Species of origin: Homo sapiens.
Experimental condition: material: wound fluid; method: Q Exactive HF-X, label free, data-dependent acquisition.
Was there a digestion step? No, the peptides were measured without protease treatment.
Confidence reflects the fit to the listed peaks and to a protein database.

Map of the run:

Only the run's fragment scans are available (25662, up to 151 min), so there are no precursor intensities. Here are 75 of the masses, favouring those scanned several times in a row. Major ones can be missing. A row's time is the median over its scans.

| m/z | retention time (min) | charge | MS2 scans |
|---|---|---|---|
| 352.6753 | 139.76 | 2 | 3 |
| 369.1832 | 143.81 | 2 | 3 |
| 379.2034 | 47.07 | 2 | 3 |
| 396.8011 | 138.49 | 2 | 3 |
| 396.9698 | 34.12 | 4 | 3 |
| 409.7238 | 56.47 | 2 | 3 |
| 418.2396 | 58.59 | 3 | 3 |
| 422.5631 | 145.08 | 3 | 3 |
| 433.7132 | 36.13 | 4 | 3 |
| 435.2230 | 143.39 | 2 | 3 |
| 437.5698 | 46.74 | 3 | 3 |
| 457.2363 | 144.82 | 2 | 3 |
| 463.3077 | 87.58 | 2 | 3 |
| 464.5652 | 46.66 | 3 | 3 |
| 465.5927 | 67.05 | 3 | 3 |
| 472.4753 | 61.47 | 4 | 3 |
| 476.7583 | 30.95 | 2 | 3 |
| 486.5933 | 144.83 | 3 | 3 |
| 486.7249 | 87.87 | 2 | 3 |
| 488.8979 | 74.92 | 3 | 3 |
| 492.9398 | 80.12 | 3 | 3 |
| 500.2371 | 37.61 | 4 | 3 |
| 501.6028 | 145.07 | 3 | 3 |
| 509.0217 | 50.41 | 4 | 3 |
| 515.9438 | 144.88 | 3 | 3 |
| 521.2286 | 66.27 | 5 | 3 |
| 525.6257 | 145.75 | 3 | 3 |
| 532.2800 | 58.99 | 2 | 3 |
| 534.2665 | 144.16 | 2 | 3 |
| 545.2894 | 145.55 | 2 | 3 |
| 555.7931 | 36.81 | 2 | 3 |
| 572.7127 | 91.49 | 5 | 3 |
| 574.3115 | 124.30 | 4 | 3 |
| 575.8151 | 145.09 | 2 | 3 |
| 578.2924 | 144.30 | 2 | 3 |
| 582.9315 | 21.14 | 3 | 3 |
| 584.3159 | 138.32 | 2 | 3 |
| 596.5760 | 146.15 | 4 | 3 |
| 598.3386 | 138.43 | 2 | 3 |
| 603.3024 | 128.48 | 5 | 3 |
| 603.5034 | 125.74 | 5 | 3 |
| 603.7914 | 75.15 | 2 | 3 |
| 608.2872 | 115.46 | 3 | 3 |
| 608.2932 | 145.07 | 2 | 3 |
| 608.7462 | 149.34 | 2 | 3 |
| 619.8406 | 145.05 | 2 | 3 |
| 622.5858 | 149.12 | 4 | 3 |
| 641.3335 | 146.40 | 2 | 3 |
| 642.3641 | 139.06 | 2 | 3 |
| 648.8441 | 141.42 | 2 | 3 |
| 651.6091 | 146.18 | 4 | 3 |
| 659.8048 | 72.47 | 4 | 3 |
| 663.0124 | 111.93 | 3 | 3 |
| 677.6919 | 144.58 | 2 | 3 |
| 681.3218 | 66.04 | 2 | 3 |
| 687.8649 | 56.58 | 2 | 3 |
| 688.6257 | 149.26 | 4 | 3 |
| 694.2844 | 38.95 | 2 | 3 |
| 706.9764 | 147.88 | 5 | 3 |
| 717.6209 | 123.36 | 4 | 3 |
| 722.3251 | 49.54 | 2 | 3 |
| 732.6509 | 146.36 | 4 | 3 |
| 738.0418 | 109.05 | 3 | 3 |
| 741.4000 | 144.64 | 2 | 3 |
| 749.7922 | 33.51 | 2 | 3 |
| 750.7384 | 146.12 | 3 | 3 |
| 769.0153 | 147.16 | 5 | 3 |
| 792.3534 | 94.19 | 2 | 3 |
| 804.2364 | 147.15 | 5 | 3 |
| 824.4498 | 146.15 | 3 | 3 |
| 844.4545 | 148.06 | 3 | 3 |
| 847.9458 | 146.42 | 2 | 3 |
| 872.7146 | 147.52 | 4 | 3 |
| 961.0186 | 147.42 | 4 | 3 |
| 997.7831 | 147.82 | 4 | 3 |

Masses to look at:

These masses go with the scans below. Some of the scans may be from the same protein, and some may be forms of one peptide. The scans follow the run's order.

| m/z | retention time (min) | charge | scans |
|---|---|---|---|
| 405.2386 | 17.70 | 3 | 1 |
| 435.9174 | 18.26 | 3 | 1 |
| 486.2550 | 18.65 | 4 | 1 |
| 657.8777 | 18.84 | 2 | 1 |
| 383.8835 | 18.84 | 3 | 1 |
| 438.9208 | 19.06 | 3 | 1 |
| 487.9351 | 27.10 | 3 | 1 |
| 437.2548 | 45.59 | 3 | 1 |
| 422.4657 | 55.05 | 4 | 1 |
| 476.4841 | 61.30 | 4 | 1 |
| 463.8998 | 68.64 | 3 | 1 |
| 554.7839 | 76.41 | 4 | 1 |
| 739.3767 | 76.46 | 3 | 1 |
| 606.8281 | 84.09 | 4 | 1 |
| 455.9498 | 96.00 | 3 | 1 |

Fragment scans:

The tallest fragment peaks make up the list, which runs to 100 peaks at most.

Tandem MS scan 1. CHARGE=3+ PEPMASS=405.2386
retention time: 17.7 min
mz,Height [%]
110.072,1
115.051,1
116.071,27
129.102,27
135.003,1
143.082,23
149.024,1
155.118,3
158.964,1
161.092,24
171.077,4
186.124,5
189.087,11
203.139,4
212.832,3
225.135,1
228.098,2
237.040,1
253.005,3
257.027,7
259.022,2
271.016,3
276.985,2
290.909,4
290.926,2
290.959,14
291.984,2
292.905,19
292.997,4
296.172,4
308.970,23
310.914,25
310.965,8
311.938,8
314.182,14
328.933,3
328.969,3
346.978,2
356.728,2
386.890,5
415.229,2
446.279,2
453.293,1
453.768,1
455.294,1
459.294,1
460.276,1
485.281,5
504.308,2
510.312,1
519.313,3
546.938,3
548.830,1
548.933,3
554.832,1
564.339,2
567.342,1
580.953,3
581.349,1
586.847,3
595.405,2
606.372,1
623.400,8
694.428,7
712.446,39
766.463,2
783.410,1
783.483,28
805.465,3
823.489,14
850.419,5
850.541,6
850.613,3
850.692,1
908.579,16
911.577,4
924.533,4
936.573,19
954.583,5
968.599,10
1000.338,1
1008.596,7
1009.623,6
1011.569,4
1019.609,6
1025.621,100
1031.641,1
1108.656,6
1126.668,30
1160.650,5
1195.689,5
Peak labels:
ion	m/z
GG internal	115.051
a2	161.092
b2-H2O	171.077
GK internal	186.124
b2	189.087
y2	203.139
b3-H2O	228.098
GGKA internal	314.182
y6 2+	356.728
KAPR internal	453.293
y4	459.294
PRKQ internal	510.312
y11-H2O 2+	554.832
PRKQL internal	623.400
y6	712.446
y7-NH3	766.463
y7	783.483
y8	911.577
y9	968.599
y10-NH3	1008.596
b10	1011.569
y10	1025.621
y11-H2O	1108.656
y11	1126.668
Candidate sequences:
- STGGKAPRKQLA | near certain, 99%
Source protein: Histone H3.1 (H3C1, P68431) (or a close relative)

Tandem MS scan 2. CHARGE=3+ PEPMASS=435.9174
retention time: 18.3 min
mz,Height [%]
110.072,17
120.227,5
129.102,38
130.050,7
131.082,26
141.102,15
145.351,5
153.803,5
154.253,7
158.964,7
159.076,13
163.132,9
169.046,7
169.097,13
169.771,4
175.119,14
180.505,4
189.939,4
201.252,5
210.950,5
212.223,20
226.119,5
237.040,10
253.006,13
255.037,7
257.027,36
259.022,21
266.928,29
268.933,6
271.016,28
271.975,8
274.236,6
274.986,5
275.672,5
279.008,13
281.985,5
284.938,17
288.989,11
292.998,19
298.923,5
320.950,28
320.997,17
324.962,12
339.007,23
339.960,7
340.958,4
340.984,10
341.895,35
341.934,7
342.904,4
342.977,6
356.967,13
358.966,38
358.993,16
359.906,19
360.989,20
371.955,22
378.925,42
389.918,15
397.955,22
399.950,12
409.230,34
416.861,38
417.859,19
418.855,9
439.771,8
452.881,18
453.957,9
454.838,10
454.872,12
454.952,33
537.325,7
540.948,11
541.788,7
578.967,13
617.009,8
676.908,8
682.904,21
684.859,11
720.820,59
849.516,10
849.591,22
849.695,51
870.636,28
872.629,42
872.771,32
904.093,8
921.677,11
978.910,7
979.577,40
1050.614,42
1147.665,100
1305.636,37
Peak labels:
ion	m/z
Imm-H	110.072
a2	131.082
b2	159.076
y1	175.119
y3	409.230
y8 2+	439.771
y4	537.325
y9	979.577
y10	1050.614
y11	1147.665
Candidate sequences:
- SAPATGGVKKPHR | near certain, 99%
Source protein: Histone H3.1 (H3C1, P68431) (or a close relative)

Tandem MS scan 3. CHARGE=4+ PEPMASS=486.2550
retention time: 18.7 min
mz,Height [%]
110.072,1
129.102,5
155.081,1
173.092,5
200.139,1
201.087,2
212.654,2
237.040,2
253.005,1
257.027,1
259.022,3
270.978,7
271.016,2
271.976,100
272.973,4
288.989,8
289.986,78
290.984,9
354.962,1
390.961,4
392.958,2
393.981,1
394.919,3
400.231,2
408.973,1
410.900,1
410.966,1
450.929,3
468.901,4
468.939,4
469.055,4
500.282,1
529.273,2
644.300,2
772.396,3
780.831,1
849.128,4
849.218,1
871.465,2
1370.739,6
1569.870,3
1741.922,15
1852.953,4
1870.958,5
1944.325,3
Peak labels:
ion	m/z
a2	173.092
b2	201.087
y3	400.231
y8 2+	500.282
y4	529.273
y5	644.300
y6	772.396
y7	871.465
y12	1370.739
y14	1569.870
y16	1741.922
y17-H2O	1852.953
y17	1870.958
Candidate sequences:
- AEGDAKGDKAKVKDEPQR | near certain, 99%
Source protein: Non-histone chromosomal protein HMG-17 (HMGN2, P05204)

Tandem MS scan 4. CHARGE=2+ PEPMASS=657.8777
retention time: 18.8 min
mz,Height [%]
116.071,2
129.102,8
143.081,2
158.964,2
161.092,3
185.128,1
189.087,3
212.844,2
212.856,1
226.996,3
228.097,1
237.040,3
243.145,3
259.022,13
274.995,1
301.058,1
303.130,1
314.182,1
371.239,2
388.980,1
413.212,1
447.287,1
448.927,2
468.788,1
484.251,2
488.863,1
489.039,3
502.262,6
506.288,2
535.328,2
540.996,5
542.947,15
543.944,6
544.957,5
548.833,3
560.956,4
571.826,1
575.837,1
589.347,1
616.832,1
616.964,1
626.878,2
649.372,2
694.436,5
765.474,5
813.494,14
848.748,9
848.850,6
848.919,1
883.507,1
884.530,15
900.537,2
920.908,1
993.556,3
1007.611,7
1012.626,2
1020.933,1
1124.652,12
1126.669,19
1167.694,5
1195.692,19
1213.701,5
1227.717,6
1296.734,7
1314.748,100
Compared with scan 1, the neutral mass is about 101.05 Da heavier. Shared peaks include scan 1's b2. Shifted by that mass: scan 1's y6 to 813.494 (y7 here), y7 to 884.530 (y8 here), y8 to 1012.626 (y9 here), y10 to 1126.669 (y11 here), y11 to 1227.717 (y12 here).
Peak labels:
ion	m/z
a2	161.092
b2	189.087
b3-H2O	228.097
GGK internal	243.145
b4	303.130
GGKA internal	314.182
b5-H2O	413.212
b6-H2O	484.251
b6	502.262
b10 2+	506.288
y10 2+	535.328
b12-H2O 2+	589.347
PRKQLA internal	694.436
y7	813.494
b9	883.507
y8	884.530
b10-H2O	993.556
y9	1012.626
b11	1124.652
y11	1126.669
a12	1167.694
b12	1195.692
y12	1227.717
p	1314.748
Candidate sequences:
- STGGKAPRKQLAT | near certain, 99%
Source protein: Histone H3.1 (H3C1, P68431) (or a close relative)

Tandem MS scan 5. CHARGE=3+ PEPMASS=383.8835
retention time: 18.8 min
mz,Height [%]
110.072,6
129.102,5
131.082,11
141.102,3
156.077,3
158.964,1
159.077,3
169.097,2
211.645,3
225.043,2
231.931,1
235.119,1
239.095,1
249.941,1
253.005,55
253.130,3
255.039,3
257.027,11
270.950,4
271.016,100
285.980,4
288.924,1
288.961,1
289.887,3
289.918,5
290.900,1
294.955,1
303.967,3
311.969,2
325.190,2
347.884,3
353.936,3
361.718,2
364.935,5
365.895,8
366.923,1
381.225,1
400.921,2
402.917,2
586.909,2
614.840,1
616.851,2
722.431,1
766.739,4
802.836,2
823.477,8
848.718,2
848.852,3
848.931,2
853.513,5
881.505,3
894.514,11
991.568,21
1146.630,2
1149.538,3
Compared with scan 2, the neutral mass is about 156.10 Da lighter. The peaks in common include that scan's b2. Shifted by that mass, divided by the ion's charge: that scan's y3 to 253.130 (y2 here), y4 to 381.225 (y3 here), y8 2+ to 361.718 (y7 2+ here), y9 to 823.477 (y8 here), y10 to 894.514 (y9 here).
Peak labels:
ion	m/z
Imm-H	110.072
a2	131.082
y1	156.077
b2	159.077
y2-H2O	235.119
y2	253.130
y7 2+	361.718
y3	381.225
y7	722.431
y8	823.477
y9	894.514
y10	991.568
Candidate sequences:
- SAPATGGVKKPH | near certain, 99%
Source protein: Histone H3.1 (H3C1, P68431) (or a close relative)

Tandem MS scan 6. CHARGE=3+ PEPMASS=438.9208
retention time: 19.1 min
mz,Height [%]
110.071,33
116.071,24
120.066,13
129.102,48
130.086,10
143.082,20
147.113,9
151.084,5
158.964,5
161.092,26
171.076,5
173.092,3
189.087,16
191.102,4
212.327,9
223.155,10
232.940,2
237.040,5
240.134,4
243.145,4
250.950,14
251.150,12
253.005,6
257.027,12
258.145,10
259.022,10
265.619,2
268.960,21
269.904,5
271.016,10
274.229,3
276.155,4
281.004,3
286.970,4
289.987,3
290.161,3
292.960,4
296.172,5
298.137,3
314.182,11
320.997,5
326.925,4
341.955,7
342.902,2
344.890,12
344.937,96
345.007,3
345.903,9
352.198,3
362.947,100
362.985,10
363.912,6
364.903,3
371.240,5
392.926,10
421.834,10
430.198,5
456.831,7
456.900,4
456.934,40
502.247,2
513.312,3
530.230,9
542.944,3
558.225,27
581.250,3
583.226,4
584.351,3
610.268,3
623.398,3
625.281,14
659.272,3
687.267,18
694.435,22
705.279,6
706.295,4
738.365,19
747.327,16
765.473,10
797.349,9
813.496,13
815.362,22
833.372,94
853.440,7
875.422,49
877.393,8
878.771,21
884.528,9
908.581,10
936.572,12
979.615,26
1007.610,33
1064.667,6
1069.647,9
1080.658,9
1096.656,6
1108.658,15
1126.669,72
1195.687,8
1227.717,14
The same neutral mass as scan 4, in a different charge state and at about the same time. The peaks in common include scan 4's b2, b12, y7, y8, y11 and y12.
Peak labels:
ion	m/z
y1	120.066
a2	161.092
b2-H2O	171.076
y2-H2O	173.092
b2	189.087
y2	191.102
y7	813.496
y8	884.528
y10	1069.647
y11-H2O	1108.658
y11	1126.669
b12	1195.687
y12	1227.717
Candidate sequences:
- STGGKAPRKQLAT | near certain, 99%
Source protein: Histone H3.1 (H3C1, P68431) (or a close relative)

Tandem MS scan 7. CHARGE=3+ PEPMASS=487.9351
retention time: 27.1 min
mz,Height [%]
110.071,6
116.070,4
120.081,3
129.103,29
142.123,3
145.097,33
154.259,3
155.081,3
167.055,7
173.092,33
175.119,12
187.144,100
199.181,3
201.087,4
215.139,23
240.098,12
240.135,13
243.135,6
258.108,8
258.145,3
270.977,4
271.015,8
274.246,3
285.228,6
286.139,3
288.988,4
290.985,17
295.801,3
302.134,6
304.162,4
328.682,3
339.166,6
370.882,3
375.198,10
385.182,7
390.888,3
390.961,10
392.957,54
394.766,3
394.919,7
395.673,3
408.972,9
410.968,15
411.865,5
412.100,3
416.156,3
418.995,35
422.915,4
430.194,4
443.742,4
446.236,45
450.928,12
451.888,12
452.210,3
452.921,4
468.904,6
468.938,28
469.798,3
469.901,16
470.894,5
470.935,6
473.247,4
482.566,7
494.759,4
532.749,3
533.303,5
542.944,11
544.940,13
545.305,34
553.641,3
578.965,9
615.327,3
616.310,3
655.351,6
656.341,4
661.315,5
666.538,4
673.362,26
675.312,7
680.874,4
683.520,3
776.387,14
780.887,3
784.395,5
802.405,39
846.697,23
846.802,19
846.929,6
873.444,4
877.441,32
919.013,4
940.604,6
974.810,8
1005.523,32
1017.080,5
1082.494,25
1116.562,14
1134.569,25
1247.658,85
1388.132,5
Peak labels:
ion	m/z
y2-NH3 2+	116.070
a2	187.144
b2	215.139
y8-NH3 2+	494.759
y4	533.303
y10-H2O 2+	615.327
y11 2+	680.874
y6	776.387
y7	877.441
y8	1005.523
y9-H2O	1116.562
y9	1134.569
y10	1247.658
Candidate sequences:
- TLIEKTNEERKT | near certain, 99%
Source protein: Clusterin (CLU, P10909)

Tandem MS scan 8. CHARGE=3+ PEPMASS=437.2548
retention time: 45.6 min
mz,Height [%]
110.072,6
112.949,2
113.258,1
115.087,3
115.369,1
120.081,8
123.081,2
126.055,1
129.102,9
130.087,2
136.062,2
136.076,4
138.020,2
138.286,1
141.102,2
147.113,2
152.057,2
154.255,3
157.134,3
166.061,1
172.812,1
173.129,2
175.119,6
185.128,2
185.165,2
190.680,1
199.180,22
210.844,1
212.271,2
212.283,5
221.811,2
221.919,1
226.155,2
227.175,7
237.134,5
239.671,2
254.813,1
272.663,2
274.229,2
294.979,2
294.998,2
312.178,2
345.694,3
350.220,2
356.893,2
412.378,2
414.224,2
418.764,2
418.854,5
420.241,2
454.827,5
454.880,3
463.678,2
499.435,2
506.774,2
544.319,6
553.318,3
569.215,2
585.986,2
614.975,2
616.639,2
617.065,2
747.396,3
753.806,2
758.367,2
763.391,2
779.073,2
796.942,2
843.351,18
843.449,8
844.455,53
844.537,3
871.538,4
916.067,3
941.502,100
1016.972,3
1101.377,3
Peak labels:
ion	m/z
Imm-H	110.072
LA-CO internal	157.134
y1	175.119
LA internal	185.128
a2	199.180
b2	227.175
y2	312.178
y5 2+	345.694
y9 2+	506.774
y4	553.318
y6	747.396
y7	844.455
y8	941.502
Candidate sequences:
- LLAAPPGHQLHR | near certain, 99%
Source protein: Alpha-2-HS-glycoprotein (AHSG, P02765)

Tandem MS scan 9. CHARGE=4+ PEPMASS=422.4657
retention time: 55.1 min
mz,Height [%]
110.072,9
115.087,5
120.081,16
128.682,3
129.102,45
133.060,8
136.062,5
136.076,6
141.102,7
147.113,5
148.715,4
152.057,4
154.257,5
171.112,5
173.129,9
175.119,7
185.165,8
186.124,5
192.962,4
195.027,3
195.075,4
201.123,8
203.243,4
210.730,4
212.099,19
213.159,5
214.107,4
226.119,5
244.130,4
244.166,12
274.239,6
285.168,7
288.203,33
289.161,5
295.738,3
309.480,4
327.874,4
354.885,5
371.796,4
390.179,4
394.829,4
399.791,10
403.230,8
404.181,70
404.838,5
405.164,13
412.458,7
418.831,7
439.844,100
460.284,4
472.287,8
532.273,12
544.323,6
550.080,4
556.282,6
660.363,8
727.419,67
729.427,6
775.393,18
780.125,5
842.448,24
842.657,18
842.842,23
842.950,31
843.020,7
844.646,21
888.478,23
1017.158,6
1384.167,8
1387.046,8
Peak labels:
ion	m/z
y1	175.119
y2	288.203
y3	403.230
y4	532.273
y5	660.363
y6	775.393
y7	888.478
Candidate sequences:
- DQNRDGIIDKEDLR | very likely, 90%
Source protein: Myosin regulatory light chain 11 (MYL11, Q96A32)

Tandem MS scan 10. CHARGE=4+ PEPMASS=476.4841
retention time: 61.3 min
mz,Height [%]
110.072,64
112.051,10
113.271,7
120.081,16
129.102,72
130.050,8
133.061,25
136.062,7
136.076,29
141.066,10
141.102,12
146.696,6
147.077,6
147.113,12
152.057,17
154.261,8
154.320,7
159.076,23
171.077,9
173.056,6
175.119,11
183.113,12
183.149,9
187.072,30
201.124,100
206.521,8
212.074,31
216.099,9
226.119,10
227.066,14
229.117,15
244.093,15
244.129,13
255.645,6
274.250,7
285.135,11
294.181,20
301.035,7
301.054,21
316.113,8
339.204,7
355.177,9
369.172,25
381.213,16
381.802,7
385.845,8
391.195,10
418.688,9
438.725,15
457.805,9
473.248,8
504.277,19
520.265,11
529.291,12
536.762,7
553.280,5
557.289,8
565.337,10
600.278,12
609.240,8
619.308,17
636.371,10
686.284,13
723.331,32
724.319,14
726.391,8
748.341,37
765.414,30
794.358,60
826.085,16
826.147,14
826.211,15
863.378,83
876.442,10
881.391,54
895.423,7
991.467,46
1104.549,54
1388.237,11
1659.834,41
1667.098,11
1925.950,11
Against scan 9, the neutral mass is about 216.07 Da heavier. Moved by the same mass: that scan's y1 to 391.195 (y3 here), y2 to 504.277 (y4 here), y3 to 619.308 (y5 here), y4 to 748.341 (y6 here), y5 to 876.442 (y7 here).
Peak labels:
ion	m/z
a2	216.099
b2-NH3	227.066
b2	244.093
y4-NH3 2+	244.129
y3	391.195
y7 2+	438.725
y4	504.277
y5	619.308
b6	686.284
y6	748.341
y7	876.442
b8-NH3	895.423
y8	991.467
y9	1104.549
y14	1659.834
Candidate sequences:
- DQNRDGIIDKEDLRDT | near certain, 99%
Source protein: Myosin regulatory light chain 11 (MYL11, Q96A32)

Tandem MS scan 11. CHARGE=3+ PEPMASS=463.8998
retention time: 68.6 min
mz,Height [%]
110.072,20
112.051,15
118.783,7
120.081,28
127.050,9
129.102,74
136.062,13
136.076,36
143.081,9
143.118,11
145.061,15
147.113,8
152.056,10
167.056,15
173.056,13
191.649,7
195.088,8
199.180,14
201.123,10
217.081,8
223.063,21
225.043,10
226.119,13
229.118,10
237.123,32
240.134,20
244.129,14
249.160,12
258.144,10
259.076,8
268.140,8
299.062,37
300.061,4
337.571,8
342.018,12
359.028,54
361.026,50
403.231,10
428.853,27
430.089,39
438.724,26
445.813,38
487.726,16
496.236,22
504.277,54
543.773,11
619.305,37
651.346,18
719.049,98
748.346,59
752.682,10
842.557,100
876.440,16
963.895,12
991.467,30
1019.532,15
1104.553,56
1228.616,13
Compared with scan 10, this peptide measures about 513.23 Da lighter. Shared peaks include scan 10's y4, y5, y6, y7, y7 2+, y8 and y9. Shifted by that mass: that scan's b6 to 173.056 (b2 here).
Peak labels:
ion	m/z
a2	145.061
b2	173.056
y2-H2O	217.081
y4-NH3 2+	244.129
a3	258.144
y7 2+	438.724
y8-NH3 2+	487.726
y8 2+	496.236
y4	504.277
y9-H2O 2+	543.773
y5	619.305
y6	748.346
y7	876.440
y8	991.467
y9	1104.553
Candidate sequences:
- DGIIDKEDLRDT | near certain, 99%
Source protein: Myosin regulatory light chain 11 (MYL11, Q96A32)

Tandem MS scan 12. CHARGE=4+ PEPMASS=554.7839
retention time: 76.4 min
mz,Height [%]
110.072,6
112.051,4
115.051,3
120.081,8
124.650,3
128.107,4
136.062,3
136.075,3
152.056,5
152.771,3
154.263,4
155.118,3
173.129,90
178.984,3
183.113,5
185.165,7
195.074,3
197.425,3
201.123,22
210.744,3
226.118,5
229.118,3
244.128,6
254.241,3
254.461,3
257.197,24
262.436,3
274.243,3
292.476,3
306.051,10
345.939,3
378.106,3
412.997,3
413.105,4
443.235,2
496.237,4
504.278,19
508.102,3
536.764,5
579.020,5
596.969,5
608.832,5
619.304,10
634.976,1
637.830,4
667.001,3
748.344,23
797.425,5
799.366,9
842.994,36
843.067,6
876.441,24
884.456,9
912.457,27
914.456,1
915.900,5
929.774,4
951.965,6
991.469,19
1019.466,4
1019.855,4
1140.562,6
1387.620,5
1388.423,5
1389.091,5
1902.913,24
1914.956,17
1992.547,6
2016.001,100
Against scan 10, the neutral mass is about 313.20 Da heavier. The peaks in common include that scan's y4, y5, y6, y7 and y8.
Peak labels:
ion	m/z
a2	173.129
b2-H2O	183.113
b2	201.123
ID internal	229.118
y4-NH3 2+	244.128
y8 2+	496.237
y4	504.278
y5	619.304
y16 3+	634.976
y11 2+	637.830
y6	748.344
y7	876.441
y16 2+	951.965
y8	991.469
y16	1902.913
y17	2016.001
Candidate sequences:
- TVIDQNRDGIIDKEDLRDT | very likely, 90%
Source protein: Myosin regulatory light chain 11 (MYL11, Q96A32)

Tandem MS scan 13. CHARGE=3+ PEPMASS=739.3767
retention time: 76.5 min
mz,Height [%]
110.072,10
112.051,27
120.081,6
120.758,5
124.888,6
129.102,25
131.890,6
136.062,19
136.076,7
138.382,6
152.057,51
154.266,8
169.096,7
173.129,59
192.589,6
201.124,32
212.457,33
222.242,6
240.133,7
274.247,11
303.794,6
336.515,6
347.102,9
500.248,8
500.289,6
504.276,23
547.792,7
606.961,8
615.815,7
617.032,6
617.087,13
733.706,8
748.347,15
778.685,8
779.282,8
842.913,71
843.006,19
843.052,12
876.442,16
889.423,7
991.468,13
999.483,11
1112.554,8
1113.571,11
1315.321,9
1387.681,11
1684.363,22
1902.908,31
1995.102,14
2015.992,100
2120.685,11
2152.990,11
Same neutral mass as scan 12, at another charge and at about the same time. The peaks in common include scan 12's b2, y4, y6, y7, y8, y16 and y17.
Peak labels:
ion	m/z
a2	173.129
b2	201.124
b9 2+	500.248
y4	504.276
p-NH3 3+	733.706
y6	748.347
y7	876.442
y8	991.468
b9	999.483
b10	1112.554
y16	1902.908
y17	2015.992
Candidate sequences:
- TVIDQNRDGIIDKEDLRDT | very likely, 90%
Source protein: Myosin regulatory light chain 11 (MYL11, Q96A32)

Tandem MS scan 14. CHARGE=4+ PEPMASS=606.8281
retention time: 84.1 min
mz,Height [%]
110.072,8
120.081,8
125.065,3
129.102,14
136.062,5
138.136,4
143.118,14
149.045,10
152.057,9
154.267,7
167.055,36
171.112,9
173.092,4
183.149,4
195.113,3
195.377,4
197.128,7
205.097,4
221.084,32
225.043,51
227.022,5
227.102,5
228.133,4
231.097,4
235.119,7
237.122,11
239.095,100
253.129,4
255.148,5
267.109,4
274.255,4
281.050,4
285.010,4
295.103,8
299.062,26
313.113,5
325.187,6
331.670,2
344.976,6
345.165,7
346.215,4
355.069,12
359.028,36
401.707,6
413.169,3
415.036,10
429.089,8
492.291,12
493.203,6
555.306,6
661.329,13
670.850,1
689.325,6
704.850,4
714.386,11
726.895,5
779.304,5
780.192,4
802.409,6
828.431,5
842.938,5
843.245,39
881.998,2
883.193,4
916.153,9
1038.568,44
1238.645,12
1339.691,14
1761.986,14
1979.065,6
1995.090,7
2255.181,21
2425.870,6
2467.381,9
Peak labels:
ion	m/z
Imm-H	110.072
a2	143.118
b2	171.112
y10 2+	555.306
y6	714.386
y13 2+	726.895
y7	828.431
y9	1038.568
y11	1238.645
y12	1339.691
y16	1761.986
Candidate sequences:
- VAPEEHPVLLTEAPLNPKANRE | very likely, 90%
Source protein: Actin, cytoplasmic 1 (ACTB, P60709) (or a close relative)

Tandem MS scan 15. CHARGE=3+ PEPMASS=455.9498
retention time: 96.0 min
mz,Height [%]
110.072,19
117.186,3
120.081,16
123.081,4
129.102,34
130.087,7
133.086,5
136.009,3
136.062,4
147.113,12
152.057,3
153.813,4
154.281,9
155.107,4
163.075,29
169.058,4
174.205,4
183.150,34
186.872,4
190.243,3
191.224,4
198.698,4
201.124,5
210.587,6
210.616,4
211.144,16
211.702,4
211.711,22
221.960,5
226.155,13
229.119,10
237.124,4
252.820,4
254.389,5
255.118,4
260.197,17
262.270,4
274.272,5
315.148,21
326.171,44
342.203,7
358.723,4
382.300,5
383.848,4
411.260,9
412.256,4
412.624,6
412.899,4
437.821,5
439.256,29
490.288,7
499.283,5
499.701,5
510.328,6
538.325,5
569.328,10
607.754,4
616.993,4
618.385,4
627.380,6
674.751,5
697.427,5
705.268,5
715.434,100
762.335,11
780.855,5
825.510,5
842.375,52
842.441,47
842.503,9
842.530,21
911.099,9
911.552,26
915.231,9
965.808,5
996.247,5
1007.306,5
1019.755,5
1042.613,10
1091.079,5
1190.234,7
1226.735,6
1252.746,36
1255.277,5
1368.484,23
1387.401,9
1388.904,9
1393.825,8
Peak labels:
ion	m/z
y1-H2O	129.102
y1-NH3	130.087
y1	147.113
a2	183.150
b2	211.144
y2	260.197
PLD internal	326.171
LDL internal	342.203
a4	411.260
b4	439.256
y4	490.288
PLDLV internal	538.325
PKTEI internal	569.328
y5	618.385
y6-H2O	697.427
y6	715.434
y9	1042.613
y11	1252.746
Candidate sequences:
- IPLDLVPKTEIK | near certain, 99%
Source protein: Complement C5 (C5, P01031)

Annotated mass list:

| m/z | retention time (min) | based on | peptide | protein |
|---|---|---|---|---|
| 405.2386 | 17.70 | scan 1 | STGGKAPRKQLA | H3C1 (or a close relative) |
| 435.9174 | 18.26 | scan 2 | SAPATGGVKKPHR | H3C1 (or a close relative) |
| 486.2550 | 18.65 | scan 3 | AEGDAKGDKAKVKDEPQR | HMGN2 |
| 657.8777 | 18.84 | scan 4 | STGGKAPRKQLAT | H3C1 (or a close relative) |
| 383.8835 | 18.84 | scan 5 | SAPATGGVKKPH | H3C1 (or a close relative) |
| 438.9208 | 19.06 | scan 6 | STGGKAPRKQLAT | H3C1 (or a close relative) |
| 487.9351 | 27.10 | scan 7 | TLIEKTNEERKT | CLU |
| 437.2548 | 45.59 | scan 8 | LLAAPPGHQLHR | AHSG |
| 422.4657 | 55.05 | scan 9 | DQNRDGIIDKEDLR | MYL11 |
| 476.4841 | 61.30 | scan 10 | DQNRDGIIDKEDLRDT | MYL11 |
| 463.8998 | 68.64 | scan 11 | DGIIDKEDLRDT | MYL11 |
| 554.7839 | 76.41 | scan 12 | TVIDQNRDGIIDKEDLRDT | MYL11 |
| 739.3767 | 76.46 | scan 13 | TVIDQNRDGIIDKEDLRDT | MYL11 |
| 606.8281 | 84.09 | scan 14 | VAPEEHPVLLTEAPLNPKANRE | ACTB (or a close relative) |
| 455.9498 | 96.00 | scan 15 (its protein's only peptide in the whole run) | IPLDLVPKTEIK | C5 (rests on one peptide) |

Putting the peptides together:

- Scans 1, 2, 4, 5 and 6: 4 peptides of Histone H3.1 (H3C1, P68431). These scans cover residues 11-23 and 29-41 of its 136 residues. Each could also come from a close relative.
- Scans 9, 10, 11, 12 and 13: 4 peptides of Myosin regulatory light chain 11 (MYL11, Q96A32). These scans cover residues 35-53 of its 169 residues.